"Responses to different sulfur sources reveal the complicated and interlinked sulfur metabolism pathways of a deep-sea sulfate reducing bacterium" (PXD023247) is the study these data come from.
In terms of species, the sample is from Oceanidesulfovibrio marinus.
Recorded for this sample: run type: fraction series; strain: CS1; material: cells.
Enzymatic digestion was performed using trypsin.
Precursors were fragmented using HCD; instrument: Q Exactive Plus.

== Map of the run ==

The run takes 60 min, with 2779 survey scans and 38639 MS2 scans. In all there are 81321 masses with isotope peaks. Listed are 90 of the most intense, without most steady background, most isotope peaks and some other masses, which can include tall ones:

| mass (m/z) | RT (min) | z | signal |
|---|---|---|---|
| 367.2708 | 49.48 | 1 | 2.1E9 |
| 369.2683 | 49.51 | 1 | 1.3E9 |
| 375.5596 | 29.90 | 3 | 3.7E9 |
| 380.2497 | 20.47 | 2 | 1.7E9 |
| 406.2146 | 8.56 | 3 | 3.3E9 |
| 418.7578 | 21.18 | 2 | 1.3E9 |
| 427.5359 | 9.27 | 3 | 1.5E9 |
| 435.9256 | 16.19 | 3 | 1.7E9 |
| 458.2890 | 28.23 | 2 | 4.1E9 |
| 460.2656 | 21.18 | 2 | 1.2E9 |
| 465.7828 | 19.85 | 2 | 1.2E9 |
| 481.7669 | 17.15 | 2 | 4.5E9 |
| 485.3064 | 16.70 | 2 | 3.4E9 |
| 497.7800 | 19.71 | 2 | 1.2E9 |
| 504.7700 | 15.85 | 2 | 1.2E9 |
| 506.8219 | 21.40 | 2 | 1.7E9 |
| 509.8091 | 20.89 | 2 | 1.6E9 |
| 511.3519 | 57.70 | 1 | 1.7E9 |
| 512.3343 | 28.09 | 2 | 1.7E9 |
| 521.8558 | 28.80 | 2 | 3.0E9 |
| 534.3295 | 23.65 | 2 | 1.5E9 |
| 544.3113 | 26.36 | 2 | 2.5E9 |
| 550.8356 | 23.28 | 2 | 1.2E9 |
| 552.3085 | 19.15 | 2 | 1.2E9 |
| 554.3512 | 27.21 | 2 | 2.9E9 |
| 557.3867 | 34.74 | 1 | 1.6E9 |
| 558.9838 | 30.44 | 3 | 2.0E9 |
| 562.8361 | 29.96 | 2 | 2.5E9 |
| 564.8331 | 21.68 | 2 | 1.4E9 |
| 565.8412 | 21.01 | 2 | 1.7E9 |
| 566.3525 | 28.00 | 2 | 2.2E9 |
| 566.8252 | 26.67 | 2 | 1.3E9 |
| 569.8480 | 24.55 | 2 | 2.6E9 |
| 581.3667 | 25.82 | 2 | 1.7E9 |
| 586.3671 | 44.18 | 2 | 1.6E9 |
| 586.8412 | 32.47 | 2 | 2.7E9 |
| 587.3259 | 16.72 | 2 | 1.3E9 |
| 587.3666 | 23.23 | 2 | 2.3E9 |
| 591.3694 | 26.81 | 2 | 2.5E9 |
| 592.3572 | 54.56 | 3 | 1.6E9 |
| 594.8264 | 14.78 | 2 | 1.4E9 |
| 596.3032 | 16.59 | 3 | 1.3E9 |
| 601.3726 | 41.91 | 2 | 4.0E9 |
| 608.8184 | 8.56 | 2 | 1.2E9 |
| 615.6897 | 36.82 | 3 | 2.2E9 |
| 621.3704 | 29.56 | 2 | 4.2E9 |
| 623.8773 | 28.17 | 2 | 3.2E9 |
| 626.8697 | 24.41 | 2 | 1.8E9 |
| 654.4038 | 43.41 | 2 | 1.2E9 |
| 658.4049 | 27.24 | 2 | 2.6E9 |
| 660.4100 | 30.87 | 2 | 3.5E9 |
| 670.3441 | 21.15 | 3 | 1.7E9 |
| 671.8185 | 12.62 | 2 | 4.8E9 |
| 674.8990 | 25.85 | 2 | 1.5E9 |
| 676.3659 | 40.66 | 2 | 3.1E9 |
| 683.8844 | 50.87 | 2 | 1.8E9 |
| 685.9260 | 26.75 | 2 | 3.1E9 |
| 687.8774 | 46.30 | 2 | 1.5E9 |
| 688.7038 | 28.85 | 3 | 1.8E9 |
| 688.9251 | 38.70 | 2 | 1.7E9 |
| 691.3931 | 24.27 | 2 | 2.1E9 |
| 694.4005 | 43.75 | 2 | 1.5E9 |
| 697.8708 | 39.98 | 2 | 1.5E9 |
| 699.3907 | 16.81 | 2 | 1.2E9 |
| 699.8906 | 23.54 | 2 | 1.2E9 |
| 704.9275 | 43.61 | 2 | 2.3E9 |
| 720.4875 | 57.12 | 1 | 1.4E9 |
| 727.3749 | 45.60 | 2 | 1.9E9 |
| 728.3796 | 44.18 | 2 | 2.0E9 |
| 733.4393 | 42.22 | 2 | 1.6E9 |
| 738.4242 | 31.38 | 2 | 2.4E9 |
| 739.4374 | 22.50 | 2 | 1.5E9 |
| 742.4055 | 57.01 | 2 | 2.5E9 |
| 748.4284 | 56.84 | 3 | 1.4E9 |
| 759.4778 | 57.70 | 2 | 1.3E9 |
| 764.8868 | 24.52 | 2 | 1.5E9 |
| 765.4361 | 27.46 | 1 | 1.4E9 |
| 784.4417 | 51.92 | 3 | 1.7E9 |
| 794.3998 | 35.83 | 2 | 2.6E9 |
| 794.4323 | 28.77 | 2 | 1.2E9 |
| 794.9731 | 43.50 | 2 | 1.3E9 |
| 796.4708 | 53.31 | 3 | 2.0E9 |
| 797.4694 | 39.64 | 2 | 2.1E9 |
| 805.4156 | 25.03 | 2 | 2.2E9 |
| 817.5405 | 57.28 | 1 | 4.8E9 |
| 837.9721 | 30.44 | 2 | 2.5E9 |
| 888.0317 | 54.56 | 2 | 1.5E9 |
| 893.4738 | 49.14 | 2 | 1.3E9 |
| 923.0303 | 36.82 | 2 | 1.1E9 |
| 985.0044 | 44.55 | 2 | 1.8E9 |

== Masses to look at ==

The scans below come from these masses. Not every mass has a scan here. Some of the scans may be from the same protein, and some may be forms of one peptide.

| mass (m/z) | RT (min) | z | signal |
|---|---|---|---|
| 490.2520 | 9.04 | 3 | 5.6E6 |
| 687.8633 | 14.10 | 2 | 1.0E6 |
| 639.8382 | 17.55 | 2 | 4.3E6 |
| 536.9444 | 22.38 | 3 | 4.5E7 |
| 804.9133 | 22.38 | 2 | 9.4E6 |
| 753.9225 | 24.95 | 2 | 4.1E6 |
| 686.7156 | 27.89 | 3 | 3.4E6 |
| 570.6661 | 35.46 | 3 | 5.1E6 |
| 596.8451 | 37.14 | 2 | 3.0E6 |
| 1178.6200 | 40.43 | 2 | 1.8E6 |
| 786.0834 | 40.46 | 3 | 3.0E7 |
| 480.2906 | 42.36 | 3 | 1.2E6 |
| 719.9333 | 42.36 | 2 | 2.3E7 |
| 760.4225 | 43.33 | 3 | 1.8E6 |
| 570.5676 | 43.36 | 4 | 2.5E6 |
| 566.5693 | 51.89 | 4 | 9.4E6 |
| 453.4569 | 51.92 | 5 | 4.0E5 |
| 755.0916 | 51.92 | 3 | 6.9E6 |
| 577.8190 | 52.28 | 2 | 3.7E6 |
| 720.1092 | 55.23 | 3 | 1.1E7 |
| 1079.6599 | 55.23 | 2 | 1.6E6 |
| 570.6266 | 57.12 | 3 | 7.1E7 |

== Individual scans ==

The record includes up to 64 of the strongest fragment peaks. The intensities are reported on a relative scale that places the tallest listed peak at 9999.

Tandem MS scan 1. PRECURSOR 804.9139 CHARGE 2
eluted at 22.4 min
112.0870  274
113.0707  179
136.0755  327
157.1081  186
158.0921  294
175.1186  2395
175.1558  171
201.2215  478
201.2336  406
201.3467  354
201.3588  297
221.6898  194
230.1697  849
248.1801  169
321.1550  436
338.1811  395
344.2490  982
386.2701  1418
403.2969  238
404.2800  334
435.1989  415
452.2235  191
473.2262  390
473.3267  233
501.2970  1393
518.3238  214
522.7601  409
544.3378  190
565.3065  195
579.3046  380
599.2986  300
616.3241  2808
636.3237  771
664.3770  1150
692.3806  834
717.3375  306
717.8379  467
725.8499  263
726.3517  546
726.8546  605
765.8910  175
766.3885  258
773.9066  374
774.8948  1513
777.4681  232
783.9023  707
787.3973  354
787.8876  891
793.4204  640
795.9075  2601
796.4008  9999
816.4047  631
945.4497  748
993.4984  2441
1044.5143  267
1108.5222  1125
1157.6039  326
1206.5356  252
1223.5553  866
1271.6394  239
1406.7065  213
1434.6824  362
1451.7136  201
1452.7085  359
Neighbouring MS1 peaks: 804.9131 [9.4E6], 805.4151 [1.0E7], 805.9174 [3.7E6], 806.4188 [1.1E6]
Suggested sequence: (tmt)-RDDAEEVLNYR, 0.99
Fragment matches:
  796.4008 precursor-NH3 2+
  616.3241 b3
  795.9075 precursor-H2O 2+
  993.4984 y8
  175.1186 y1
  386.2701 b1
  501.2970 b2
  664.3770 y5
  1108.5222 y9
  1223.5553 y10
  230.1697 tag ion
  636.3237 b9 2+
  945.4497 b6
  793.4204 y6
  816.4047 b5
  321.1550 y2-NH3
  435.1989 y3-NH3
  522.7601 b7 2+
  338.1811 y2
  473.2262 b6 2+
  579.3046 b8 2+
  136.0755 immonium Y
  1157.6039 b8
  599.2986 b3-NH3
  158.0921 y1-NH3
  112.0870 immonium R-NH3
  1044.5143 b7
  1206.5356 y10-NH3
  1271.6394 b9
  565.3065 y4
  452.2235 y3
  157.1081 y1-H2O

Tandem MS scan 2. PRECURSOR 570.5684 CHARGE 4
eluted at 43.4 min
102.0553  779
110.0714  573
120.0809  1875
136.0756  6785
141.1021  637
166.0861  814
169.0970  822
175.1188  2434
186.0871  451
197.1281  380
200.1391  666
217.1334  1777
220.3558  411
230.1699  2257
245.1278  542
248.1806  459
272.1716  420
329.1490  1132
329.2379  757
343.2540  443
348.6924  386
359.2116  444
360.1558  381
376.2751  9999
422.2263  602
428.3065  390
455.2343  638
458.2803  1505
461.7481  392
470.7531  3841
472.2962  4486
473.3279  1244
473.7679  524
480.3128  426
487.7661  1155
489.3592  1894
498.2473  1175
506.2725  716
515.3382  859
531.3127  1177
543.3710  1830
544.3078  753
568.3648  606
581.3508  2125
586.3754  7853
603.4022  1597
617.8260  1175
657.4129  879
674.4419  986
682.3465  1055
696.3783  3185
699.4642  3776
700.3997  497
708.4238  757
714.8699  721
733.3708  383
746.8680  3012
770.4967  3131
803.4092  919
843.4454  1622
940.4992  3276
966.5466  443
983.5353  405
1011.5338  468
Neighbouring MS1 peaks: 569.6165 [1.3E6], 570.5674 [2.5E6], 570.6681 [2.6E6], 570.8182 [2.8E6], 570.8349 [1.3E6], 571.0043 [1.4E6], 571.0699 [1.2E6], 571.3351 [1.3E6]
Suggested sequence: (tmt)-LHIDEHLM(ox)EELANIK(tmt), 0.99
Fragment matches:
  376.2751 y1
  586.3754 y3-NH3
  770.4967 y5-NH3
  746.8680 b10 2+
  230.1699 tag ion
  489.3592 y2
  603.4022 y3
  617.8260 b8 2+
  498.2473 b10 3+
  487.7661 b6 2+
  682.3465 b9 2+
  674.4419 y4
  803.4092 b11 2+
  657.4129 y4-NH3
  102.0553 immonium E
  708.4238 b4
  544.3078 b7 2+
  455.2343 b9 3+
  110.0714 immonium H
  343.2540 b1
  480.3128 b2
Likely also present: (tmt)-VVSAIAPFDGHVLR [z=3] - y1 175.1188, b2 428.3065, b3 515.3382, y5 581.3508, y6 696.3783, b5 699.4642, y7 843.4454, y8 940.4992, y9 1011.5338

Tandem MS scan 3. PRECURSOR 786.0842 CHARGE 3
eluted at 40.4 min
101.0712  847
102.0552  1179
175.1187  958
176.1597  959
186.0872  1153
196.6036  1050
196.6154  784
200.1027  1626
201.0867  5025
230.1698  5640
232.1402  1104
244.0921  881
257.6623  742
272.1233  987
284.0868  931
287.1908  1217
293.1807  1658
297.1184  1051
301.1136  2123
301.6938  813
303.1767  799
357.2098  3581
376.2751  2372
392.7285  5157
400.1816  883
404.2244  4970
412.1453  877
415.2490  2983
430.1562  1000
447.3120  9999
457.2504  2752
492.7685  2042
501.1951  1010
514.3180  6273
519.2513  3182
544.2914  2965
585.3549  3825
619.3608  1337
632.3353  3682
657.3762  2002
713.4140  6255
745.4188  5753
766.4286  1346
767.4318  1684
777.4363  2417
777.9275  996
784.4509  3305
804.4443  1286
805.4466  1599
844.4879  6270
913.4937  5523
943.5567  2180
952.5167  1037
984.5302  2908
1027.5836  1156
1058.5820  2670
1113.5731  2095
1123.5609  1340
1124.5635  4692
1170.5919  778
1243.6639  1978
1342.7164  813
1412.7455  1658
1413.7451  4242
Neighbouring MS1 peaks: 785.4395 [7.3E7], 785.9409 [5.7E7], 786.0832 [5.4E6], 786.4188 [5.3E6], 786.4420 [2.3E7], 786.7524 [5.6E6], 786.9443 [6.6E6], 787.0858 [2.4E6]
Suggested sequence: (tmt)-NAVAQAEAEGQDVVILDTAGR, 0.99
Fragment matches:
  514.3180 b3
  844.4879 y8
  713.4140 b5
  745.4188 y7
  230.1698 tag ion
  913.4937 b7
  201.0867 internal AE
  404.2244 y4
  585.3549 b4
  632.3353 y6
  784.4509 b6
  519.2513 y5
  415.2490 b2
  984.5302 b8
  1058.5820 y10
  943.5567 y9
  301.1136 internal GQD
  1113.5731 b9
  1243.6639 y12
  200.1027 internal AQ
  102.0552 immonium E
  186.0872 internal GQ
  232.1402 y2
  430.1562 internal EGQD
  272.1233 internal AEA
  175.1187 y1
  400.1816 internal AQAE
  244.0921 internal QD
  101.0712 immonium Q
  303.1767 y3
  1170.5919 b10

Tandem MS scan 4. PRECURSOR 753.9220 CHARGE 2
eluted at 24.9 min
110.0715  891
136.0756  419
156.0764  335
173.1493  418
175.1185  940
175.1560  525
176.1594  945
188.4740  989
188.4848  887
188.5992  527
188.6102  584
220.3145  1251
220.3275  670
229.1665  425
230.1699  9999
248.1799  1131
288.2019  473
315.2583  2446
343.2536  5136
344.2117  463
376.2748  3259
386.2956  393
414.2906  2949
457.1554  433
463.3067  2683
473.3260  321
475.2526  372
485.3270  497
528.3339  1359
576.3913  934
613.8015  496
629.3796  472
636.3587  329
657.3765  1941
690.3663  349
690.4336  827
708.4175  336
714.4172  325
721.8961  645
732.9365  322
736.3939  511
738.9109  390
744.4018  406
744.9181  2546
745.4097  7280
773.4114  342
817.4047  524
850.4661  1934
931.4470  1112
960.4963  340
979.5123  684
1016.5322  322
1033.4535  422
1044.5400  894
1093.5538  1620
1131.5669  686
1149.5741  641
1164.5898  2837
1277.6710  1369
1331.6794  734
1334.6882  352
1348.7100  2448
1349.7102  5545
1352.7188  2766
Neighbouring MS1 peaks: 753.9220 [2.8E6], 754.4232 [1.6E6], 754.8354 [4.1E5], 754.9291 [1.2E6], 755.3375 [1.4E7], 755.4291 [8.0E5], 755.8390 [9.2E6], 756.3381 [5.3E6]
Suggested sequence: (tmt)-LANEC(cam)NLSK(tmt), 0.99
Fragment matches:
  230.1699 tag ion
  745.4097 precursor-NH3 2+
  343.2536 b1
  376.2748 y1
  414.2906 b2
  1164.5898 y8
  463.3067 y2
  744.9181 precursor-H2O 2+
  315.2583 a1
  657.3765 b4
  850.4661 y5
  1093.5538 y7
  528.3339 b3
  931.4470 b6
  576.3913 y3
  1044.5400 b7
  690.4336 y4
  1131.5669 b8
  979.5123 y6
  817.4047 b5
  629.3796 a4
  386.2956 a2
  1016.5322 a7

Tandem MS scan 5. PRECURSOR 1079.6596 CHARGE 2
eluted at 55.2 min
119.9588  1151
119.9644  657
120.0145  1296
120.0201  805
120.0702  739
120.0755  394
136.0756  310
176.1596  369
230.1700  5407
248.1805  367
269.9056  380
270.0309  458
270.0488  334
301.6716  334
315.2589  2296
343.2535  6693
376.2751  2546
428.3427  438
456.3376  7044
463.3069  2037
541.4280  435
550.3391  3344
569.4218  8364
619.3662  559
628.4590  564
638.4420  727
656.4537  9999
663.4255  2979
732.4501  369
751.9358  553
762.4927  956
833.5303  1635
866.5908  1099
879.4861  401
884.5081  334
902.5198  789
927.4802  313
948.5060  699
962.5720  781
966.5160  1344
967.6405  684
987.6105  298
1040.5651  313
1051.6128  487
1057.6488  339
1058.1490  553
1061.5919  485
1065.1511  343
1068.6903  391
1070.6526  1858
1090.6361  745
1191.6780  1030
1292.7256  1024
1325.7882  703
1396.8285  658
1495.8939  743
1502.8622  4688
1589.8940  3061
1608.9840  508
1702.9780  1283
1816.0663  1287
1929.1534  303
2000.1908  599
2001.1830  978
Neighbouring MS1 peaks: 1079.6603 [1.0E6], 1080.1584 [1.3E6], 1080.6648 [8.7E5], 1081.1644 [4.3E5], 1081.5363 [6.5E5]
Suggested sequence: (tmt)-ILLSPLTTQEAVLSSK(tmt), 0.99
Fragment matches:
  656.4537 b4
  569.4218 b3
  456.3376 b2
  343.2535 b1
  230.1700 tag ion
  1502.8622 y12
  550.3391 y3
  1589.8940 y13
  663.4255 y4
  376.2751 y1
  315.2589 a1
  463.3069 y2
  1070.6526 precursor-H2O 2+
  833.5303 y6
  1816.0663 y15
  1702.9780 y14
  866.5908 b6
  1191.6780 y9
  1292.7256 y10
  762.4927 y5
  962.5720 y7
  1090.6361 y8
  1495.8939 b12
  638.4420 b4-H2O
  1325.7882 b10
  967.6405 b7
  1396.8285 b11
  628.4590 a4
  751.9358 y12 2+
  1608.9840 b13
  428.3427 a2
  541.4280 a3
  1068.6903 b8

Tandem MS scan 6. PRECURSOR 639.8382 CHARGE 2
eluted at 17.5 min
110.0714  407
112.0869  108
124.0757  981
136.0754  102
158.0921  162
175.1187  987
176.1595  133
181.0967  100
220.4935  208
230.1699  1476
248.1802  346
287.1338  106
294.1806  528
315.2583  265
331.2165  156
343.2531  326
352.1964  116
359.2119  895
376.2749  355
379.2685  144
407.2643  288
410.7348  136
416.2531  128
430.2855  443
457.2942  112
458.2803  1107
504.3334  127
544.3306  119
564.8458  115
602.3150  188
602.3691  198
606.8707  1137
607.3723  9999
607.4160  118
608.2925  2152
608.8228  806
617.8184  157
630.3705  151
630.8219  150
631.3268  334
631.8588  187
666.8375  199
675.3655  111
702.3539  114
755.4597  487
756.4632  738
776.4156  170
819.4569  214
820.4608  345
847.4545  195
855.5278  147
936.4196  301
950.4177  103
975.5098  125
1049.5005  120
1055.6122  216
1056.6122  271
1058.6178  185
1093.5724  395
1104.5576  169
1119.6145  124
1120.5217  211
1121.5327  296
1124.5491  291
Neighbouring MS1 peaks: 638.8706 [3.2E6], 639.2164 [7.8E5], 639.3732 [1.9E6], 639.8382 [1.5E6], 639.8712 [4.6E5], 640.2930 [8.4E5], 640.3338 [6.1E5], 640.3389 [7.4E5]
Suggested sequence: (tmt)-INSMTAQER, 0.90
Fragment matches:
  230.1699 tag ion
  175.1187 y1
  631.3268 precursor-NH3 2+
  343.2531 b1
  936.4196 y8
  315.2583 a1
  819.4569 a6
  847.4545 b6
  776.4156 b5
  1104.5576 b8
  158.0921 y1-NH3
  975.5098 b7
  544.3306 b3
  457.2942 b2
  675.3655 b4
  112.0869 immonium R-NH3
  287.1338 y2-NH3

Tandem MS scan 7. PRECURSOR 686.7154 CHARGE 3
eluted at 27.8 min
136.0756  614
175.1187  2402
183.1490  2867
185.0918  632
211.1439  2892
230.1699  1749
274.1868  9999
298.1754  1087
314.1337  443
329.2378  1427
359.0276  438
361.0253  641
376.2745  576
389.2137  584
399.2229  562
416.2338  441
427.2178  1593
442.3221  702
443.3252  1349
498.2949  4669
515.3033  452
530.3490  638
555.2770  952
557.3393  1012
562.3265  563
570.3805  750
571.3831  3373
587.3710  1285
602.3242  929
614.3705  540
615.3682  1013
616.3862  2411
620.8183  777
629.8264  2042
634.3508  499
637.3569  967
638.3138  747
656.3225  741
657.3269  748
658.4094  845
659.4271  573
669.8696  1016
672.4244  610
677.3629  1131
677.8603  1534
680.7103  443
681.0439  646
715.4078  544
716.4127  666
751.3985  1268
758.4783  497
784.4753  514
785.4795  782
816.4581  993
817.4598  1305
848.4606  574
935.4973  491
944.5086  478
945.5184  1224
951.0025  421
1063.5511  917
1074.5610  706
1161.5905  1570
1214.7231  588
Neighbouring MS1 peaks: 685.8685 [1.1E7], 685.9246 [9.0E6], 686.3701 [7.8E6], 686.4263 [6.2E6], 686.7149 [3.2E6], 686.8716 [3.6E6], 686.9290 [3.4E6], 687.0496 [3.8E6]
Suggested sequence: (tmt)-GRPIGGLDQSGAYPITAR, 0.90
Fragment matches:
  498.2949 b8 2+
  175.1187 y1
  230.1699 tag ion
  751.3985 b13 2+
  669.8696 b12 2+
  557.3393 y5
  1063.5511 y10
  681.0439 precursor-NH3 3+
  136.0756 immonium Y
  848.4606 y8
  562.3265 b9 2+
  634.3508 b11 2+
  935.4973 y9
  680.7103 precursor-H2O 3+
Likely also present: (tmt)-GEVVAVGPGK(tmt) [z=2] - y1 376.2745, b2 416.2338, b3 515.3033, y3 530.3490, y4 587.3710, b4 614.3705, b6 784.4753

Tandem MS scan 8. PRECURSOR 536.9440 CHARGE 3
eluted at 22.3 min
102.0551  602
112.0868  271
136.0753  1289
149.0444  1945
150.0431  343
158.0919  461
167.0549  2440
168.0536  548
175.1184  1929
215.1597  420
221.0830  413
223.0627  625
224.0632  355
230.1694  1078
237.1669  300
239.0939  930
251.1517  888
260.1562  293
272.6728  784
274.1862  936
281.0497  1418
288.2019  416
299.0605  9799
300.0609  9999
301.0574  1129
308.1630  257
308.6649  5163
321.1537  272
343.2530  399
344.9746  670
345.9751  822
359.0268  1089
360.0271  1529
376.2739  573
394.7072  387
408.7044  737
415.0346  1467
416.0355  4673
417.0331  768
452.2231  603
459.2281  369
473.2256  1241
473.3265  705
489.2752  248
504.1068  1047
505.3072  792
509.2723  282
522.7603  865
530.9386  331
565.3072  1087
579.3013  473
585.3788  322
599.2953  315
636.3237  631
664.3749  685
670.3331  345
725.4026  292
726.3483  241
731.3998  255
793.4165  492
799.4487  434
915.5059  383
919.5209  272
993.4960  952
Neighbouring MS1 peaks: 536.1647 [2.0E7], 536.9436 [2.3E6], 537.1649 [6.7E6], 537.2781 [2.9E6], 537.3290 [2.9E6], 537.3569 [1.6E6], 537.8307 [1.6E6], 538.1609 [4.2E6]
The same neutral mass as scan 1, in a different charge state and at about the same time. The peaks in common include scan 1's b8 2+, b9 2+, y1, y3, y4, y5, y6 and y8.
Suggested sequence: (tmt)-RDDAEEVLNYR, 0.99
Fragment matches:
  308.6649 b3 2+
  175.1184 y1
  136.0753 immonium Y
  473.2256 b6 2+
  565.3072 y4
  230.1694 tag ion
  993.4960 y8
  251.1517 b2 2+
  522.7603 b7 2+
  408.7044 b5 2+
  664.3749 y5
  636.3237 b9 2+
  452.2231 y3
  102.0551 immonium E
  793.4165 y6
  579.3013 b8 2+
  158.0919 y1-NH3
  670.3331 b4-NH3
  530.9386 precursor-H2O 3+
  599.2953 b3-NH3
  321.1537 y2-NH3
  112.0868 immonium R-NH3

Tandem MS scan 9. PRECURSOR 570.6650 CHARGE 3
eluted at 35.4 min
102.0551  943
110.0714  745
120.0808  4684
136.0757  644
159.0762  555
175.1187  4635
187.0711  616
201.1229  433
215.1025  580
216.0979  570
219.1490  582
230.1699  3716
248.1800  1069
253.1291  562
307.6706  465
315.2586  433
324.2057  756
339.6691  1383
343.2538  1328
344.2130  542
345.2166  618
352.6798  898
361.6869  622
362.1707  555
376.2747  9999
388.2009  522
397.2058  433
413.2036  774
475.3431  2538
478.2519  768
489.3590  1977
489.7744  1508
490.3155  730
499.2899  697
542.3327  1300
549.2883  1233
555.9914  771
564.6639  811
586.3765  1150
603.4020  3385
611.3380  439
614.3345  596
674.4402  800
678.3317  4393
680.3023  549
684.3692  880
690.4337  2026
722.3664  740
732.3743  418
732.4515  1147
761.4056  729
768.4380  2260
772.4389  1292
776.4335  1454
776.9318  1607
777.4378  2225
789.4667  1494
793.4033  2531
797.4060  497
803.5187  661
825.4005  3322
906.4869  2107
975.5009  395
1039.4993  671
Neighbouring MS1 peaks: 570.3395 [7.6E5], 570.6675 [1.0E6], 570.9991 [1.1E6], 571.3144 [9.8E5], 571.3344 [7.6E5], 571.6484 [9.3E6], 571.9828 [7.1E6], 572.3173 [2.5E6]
Suggested sequence: (tmt)-LFLETTEK(tmt)DR, 0.98
Fragment matches:
  120.0808 immonium F
  175.1187 y1
  230.1699 tag ion
  603.4020 b3
  768.4380 b9 2+
  489.7744 y6 2+
  776.4335 y4
  343.2538 b1
  732.4515 b4
  102.0551 immonium E
  684.3692 y9 2+
  564.6639 precursor-H2O 3+
  324.2057 y3 2+
  490.3155 b2
  315.2586 a1
Likely also present: (tmt)-TM(ox)AEFVDANLK(tmt) [z=3] - y1 376.2747, b2 478.2519, y2 489.3590, b3 549.2883, y4 674.4402, b4 678.3317, y5 789.4667, b5 825.4005, b7 1039.4993

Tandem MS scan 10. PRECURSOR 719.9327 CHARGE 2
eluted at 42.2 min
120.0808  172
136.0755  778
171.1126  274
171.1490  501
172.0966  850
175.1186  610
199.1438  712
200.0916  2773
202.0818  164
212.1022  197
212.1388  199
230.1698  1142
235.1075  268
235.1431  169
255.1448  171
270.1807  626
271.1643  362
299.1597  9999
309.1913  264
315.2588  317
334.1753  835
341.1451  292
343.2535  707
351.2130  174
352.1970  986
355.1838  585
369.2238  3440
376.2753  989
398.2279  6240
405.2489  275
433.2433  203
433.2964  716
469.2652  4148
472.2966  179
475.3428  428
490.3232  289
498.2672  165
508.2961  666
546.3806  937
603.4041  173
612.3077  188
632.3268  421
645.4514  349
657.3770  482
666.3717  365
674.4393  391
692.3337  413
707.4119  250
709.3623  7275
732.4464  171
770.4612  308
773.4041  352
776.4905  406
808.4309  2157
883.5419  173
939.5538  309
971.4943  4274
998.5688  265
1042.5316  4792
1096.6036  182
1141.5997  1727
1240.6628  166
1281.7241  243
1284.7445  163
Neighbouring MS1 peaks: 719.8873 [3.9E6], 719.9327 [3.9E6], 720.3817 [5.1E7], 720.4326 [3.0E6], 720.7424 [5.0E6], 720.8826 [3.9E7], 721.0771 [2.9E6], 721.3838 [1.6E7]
Compared with scan 9, this peptide measures about 271.12 Da lighter. The peaks in common include scan 9's b1, b2, b3 and b4.
Suggested sequence: (tmt)-LFLETTEK(tmt), 0.90
Fragment matches:
  230.1698 tag ion
  376.2753 y1
  343.2535 b1
  315.2588 a1
  490.3232 b2
  707.4119 y4
  1096.6036 y7
  603.4041 b3
  120.0808 immonium F
  732.4464 b4

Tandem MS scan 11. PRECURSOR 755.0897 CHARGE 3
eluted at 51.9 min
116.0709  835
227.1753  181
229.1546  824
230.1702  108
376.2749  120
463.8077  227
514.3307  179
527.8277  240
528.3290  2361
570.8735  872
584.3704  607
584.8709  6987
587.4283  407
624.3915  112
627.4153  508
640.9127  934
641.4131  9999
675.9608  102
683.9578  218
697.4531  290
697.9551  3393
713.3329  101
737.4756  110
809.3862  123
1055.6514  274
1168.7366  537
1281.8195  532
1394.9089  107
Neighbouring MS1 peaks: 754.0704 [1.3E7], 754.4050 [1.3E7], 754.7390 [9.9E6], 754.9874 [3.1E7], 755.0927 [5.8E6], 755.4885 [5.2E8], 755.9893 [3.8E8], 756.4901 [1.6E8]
Suggested sequence: (tmt)-LHIDEHLMEELANIK(tmt), 0.60; else none of these, 0.40
Fragment matches:
  376.2749 y1
  230.1702 tag ion
Likely also present: (tmt)-K(tmt)PLEEIILP [z=2] - y1 116.0709, y2 229.1546, b5 1055.6514, b6 1168.7366, b7 1281.8195, b8 1394.9089

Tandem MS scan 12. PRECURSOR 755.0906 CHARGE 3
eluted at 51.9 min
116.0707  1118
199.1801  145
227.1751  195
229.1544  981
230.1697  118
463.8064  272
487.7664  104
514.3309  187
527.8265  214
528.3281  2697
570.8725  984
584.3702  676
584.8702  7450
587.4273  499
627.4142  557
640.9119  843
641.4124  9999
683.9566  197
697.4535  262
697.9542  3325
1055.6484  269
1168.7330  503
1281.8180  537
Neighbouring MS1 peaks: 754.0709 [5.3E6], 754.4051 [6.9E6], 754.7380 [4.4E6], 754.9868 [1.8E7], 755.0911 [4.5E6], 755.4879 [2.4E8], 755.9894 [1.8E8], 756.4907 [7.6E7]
Suggested sequence: (tmt)-LHIDEHLMEELANIK(tmt), 0.60; else none of these, 0.40
Fragment matches:
  230.1697 tag ion
  487.7664 b6 2+

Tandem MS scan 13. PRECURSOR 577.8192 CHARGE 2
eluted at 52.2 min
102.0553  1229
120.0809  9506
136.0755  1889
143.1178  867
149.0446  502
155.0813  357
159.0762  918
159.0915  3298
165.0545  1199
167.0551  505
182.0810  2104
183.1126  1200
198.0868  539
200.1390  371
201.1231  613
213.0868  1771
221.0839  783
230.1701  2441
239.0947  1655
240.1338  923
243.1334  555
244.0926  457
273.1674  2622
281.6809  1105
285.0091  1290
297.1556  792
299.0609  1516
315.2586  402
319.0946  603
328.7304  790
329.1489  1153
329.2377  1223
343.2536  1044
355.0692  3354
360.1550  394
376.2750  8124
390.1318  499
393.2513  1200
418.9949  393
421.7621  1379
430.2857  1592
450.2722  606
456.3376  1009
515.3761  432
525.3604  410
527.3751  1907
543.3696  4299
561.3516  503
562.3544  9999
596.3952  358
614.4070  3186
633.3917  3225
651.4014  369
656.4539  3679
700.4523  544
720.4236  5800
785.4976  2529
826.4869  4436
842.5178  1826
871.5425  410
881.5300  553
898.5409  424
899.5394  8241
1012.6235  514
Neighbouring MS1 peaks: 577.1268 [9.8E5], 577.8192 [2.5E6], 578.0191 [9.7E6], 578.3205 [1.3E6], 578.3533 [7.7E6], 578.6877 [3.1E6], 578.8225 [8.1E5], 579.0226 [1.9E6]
Suggested sequence: (tmt)-LLASPDFY, 0.98
Fragment matches:
  120.0809 immonium F
  826.4869 b6
  614.4070 b4
  230.1701 tag ion
  182.0810 y1
  527.3751 b3
  136.0755 immonium Y
  329.1489 y2
  343.2536 b1
  456.3376 b2
  315.2586 a1
  360.1550 internal PDF
  596.3952 b4-H2O

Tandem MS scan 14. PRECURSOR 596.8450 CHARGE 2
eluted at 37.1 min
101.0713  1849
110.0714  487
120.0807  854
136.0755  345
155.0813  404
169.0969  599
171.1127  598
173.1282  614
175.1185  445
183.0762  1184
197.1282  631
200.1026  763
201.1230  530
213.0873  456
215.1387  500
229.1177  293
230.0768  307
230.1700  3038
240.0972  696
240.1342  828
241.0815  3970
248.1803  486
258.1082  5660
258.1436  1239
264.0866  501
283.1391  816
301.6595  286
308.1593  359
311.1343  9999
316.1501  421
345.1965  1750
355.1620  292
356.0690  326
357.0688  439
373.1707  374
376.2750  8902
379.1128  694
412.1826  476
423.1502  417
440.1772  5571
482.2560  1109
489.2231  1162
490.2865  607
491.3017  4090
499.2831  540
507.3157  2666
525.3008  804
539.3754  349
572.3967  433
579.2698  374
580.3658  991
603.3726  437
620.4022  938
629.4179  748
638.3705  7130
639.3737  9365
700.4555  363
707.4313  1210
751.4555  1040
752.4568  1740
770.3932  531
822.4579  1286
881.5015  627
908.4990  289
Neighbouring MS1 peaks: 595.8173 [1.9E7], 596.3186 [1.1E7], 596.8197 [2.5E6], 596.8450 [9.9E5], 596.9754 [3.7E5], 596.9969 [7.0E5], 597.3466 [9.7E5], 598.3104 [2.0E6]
Suggested sequence: LGSLDSLMK(tmt), 0.99
Fragment matches:
  376.2750 y1
  230.1700 tag ion
  507.3157 y2
  822.4579 y5
  258.1436 b3
  707.4313 y4
  620.4022 y3
  240.1342 b3-H2O
  490.2865 y2-NH3
  171.1127 b2
  603.3726 y3-NH3

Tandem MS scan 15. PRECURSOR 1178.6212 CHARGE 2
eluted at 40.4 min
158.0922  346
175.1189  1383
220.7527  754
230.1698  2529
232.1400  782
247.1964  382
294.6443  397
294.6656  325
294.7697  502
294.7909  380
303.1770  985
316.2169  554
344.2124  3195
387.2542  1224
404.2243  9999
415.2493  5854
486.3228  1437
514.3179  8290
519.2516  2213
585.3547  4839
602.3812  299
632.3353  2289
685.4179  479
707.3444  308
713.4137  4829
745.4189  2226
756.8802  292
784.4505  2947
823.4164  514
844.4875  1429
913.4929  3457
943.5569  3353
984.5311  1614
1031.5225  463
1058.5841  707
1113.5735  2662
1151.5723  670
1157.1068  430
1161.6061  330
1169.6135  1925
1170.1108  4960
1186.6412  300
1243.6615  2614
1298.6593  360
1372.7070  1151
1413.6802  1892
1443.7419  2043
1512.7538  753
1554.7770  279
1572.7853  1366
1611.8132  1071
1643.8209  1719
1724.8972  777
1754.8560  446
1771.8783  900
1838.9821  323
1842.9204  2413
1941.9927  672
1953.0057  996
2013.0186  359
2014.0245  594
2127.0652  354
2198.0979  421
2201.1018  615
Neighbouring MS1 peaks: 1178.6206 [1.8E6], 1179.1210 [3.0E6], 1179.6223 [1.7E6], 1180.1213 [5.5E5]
The same neutral mass as scan 3, in a different charge state and at about the same time. The peaks in common include that scan's y4, y5, y6, y7, y8, y9, y10 and y12.
Suggested sequence: (tmt)-NAVAQAEAEGQDVVILDTAGR, 0.99
Fragment matches:
  404.2243 y4
  514.3179 b3
  415.2493 b2
  1170.1108 precursor-NH3 2+
  585.3547 b4
  713.4137 b5
  913.4929 b7
  943.5569 y9
  344.2124 b1
  784.4505 b6
  1113.5735 b9
  1243.6615 y12
  230.1698 tag ion
  1842.9204 y18
  632.3353 y6
  745.4189 y7
  519.2516 y5
  1443.7419 y14
  1169.6135 precursor-H2O 2+
  1413.6802 b12
  1643.8209 y16
  984.5311 b8
  486.3228 a3
  844.4875 y8
  175.1189 y1
  1572.7853 y15
  387.2542 a2
  1372.7070 y13
  1611.8132 b14
  1953.0057 b17
  303.1770 y3
  1771.8783 y17
  232.1400 y2
  1724.8972 b15
  1512.7538 b13
  1058.5841 y10
  1941.9927 y19
  2014.0245 y20 M+1
  316.2169 a1
  685.4179 a5
  1754.8560 y17-NH3
  1298.6593 b11
  2013.0186 y20
  158.0922 y1-NH3
  1186.6412 y11
  1554.7770 y15-H2O

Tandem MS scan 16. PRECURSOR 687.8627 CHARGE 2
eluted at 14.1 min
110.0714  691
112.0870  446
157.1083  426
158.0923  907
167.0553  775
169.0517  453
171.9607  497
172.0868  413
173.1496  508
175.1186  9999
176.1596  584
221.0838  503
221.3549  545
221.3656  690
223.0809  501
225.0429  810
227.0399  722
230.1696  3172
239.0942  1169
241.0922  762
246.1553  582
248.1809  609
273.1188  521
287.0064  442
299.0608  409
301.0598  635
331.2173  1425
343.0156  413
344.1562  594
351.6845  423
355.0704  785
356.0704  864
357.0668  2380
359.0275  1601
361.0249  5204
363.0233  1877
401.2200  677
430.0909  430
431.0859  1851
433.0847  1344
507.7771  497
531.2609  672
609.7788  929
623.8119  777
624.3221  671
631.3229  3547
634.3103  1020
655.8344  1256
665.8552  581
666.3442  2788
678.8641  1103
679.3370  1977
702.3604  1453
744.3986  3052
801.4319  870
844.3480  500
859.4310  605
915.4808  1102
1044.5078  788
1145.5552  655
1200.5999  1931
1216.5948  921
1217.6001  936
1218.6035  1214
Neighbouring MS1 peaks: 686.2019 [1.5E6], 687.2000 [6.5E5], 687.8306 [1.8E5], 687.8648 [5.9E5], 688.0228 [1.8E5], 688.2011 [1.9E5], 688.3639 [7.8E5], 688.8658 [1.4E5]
Suggested sequence: (tmt)-TGQDAVNVADR, 0.99
Fragment matches:
  175.1186 y1
  631.3229 b4
  230.1696 tag ion
  744.3986 y7
  1200.5999 b10
  702.3604 b5
  331.2173 b1
  678.8641 precursor-H2O 2+
  915.4808 b7
  158.0923 y1-NH3
  801.4319 b6
  1044.5078 y10
  859.4310 y8
  344.1562 y3-NH3
  273.1188 y2-NH3
  112.0870 immonium R-NH3
  157.1083 y1-H2O

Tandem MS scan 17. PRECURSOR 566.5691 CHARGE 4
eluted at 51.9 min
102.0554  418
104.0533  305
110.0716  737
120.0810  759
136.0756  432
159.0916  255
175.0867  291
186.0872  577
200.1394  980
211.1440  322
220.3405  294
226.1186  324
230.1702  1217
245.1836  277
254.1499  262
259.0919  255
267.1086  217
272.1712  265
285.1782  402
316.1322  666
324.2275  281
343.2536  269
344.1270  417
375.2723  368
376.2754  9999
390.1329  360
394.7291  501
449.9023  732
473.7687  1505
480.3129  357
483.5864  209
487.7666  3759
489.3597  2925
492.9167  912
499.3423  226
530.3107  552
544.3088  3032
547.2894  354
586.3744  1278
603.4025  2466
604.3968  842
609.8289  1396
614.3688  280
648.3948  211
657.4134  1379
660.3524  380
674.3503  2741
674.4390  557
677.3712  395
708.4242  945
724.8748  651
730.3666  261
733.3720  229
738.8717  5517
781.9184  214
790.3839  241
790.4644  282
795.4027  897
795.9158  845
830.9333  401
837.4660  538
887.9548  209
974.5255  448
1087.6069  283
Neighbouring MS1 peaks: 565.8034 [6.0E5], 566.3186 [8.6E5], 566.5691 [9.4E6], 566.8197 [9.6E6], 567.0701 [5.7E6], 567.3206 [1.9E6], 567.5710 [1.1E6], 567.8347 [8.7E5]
Compared with scan 2, this peptide measures about 16.00 Da lighter. Recurring here: scan 2's b2, b4, b6 2+, b7 2+, y1, y2, y3 and y4. Shifted by that mass, divided by the ion's charge: that scan's b8 2+ to 609.8289, b9 2+ to 674.3503, b9 3+ to 449.9023, b10 2+ to 738.8717, b10 3+ to 492.9167.
Suggested sequence: (tmt)-LHIDEHLMEELANIK(tmt), 0.99
Fragment matches:
  376.2754 y1
  738.8717 b10 2+
  487.7666 b6 2+
  544.3088 b7 2+
  489.3597 y2
  674.3503 b9 2+
  603.4025 y3
  609.8289 b8 2+
  657.4134 y4-NH3
  586.3744 y3-NH3
  230.1702 tag ion
  708.4242 b4
  492.9167 b10 3+
  110.0716 immonium H
  449.9023 b9 3+
  186.0872 internal AN
  674.4390 y4
  837.4660 b5
  974.5255 b6
  102.0554 immonium E
  830.9333 b12 2+
  390.1329 internal MEE
  480.3129 b2
  104.0533 immonium M
  1087.6069 b7
  245.1836 y2 2+
  343.2536 b1
  259.0919 internal EE
  267.1086 internal EH
  887.9548 b13 2+

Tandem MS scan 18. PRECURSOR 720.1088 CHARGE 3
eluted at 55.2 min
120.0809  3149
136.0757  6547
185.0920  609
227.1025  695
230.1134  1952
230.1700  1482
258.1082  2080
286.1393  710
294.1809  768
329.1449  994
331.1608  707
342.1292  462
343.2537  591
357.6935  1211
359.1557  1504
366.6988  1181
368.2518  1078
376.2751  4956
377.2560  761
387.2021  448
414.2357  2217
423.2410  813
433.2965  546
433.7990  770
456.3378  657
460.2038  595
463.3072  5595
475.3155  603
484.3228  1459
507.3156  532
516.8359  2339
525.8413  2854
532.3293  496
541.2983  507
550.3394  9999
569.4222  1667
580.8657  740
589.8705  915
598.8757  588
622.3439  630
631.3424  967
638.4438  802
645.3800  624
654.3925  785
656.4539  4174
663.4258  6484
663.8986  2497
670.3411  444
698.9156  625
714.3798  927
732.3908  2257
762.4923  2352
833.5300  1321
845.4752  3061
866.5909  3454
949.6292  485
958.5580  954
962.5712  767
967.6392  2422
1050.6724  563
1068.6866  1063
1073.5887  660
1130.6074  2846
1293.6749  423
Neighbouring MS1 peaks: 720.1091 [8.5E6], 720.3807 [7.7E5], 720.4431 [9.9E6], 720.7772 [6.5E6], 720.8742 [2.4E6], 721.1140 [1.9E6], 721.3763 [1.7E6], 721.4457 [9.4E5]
Same neutral mass as scan 5, in a different charge state and at about the same time. Recurring here: scan 5's b8, y1, y2, y3, y4, y5, y6 and y7.
Suggested sequence: (tmt)-ILLSPLTTQEAVLSSK(tmt), 0.99
Fragment matches:
  550.3394 y3
  663.4258 y4
  463.3072 y2
  376.2751 y1
  656.4539 b4
  866.5909 b6
  967.6392 b7
  762.4923 y5
  258.1082 internal QE
  230.1134 internal TQ
  569.4222 b3
  359.1557 internal TQE
  230.1700 tag ion
  833.5300 y6
  1068.6866 b8
  329.1449 internal QEA
  638.4438 b4-H2O
  962.5712 y7
  331.1608 internal TTQ
  456.3378 b2
  185.0920 internal SP
  460.2038 internal TTQE
  343.2537 b1
  1050.6724 b8-H2O
  541.2983 internal PLTTQ
  532.3293 y3-H2O
  949.6292 b7-H2O
  670.3411 internal PLTTQE

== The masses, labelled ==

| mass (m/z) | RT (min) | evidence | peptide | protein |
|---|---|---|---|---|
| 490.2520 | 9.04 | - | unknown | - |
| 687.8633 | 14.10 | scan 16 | (tmt)-TGQDAVNVADR | ffh |
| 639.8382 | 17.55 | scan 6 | (tmt)-INSMTAQER | ffh |
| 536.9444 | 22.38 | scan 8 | (tmt)-RDDAEEVLNYR | Fic family protein (A0ABX6NKT3) |
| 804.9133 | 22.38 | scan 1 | (tmt)-RDDAEEVLNYR | Fic family protein (A0ABX6NKT3) |
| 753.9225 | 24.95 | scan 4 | (tmt)-LANEC(cam)NLSK(tmt) | DUF2207 domain-containing protein (A0A6P1ZFX4) |
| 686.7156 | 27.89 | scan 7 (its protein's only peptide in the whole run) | (tmt)-GRPIGGLDQSGAYPITAR | DNA adenine methylase (A0ABX6NHV1) (rests on one peptide) |
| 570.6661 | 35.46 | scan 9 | (tmt)-LFLETTEK(tmt)DR | DUF2207 domain-containing protein (A0A6P1ZFX4) |
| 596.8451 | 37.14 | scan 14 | LGSLDSLMK(tmt) | ffh |
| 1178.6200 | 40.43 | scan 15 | (tmt)-NAVAQAEAEGQDVVILDTAGR | ffh |
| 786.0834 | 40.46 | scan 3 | (tmt)-NAVAQAEAEGQDVVILDTAGR | ffh |
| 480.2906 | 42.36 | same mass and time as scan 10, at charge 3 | (tmt)-LFLETTEK(tmt) | DUF2207 domain-containing protein (A0A6P1ZFX4) |
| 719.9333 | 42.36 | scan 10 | (tmt)-LFLETTEK(tmt) | DUF2207 domain-containing protein (A0A6P1ZFX4) |
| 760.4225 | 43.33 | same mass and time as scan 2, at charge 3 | (tmt)-LHIDEHLM(ox)EELANIK(tmt) | ffh |
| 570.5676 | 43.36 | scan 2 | (tmt)-LHIDEHLM(ox)EELANIK(tmt) | ffh |
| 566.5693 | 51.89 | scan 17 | (tmt)-LHIDEHLMEELANIK(tmt) | ffh |
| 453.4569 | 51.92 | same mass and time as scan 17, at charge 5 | (tmt)-LHIDEHLMEELANIK(tmt) | ffh |
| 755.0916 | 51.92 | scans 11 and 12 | (tmt)-LHIDEHLMEELANIK(tmt) (uncertain) | ffh, if the peptide is right |
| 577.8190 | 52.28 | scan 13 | (tmt)-LLASPDFY | Fic family protein (A0ABX6NKT3) |
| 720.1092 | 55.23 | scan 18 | (tmt)-ILLSPLTTQEAVLSSK(tmt) | Fic family protein (A0ABX6NKT3) |
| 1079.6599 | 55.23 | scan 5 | (tmt)-ILLSPLTTQEAVLSSK(tmt) | Fic family protein (A0ABX6NKT3) |
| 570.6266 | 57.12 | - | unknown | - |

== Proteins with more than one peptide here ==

- Scans 1, 5, 8, 13 and 18: 3 peptides of Fic family protein (E8L03_10890, A0ABX6NKT3). These scans cover residues 49-64, 92-102 and 227-234 of its 375 residues.
- Scans 2, 3, 6, 14, 15, 16 and 17: 5 peptides of Signal recognition particle protein (ffh, A0A6P1ZKA0). These scans cover residues 174-209, 225-235, 343-351 and 380-388 of its 506 residues. Scans 11 and 12 may belong here too.
- Scans 4, 9 and 10: 3 peptides of DUF2207 domain-containing protein (DQK91_17735, A0A6P1ZFX4). These scans cover residues 348-356 and 532-541 of its 647 residues.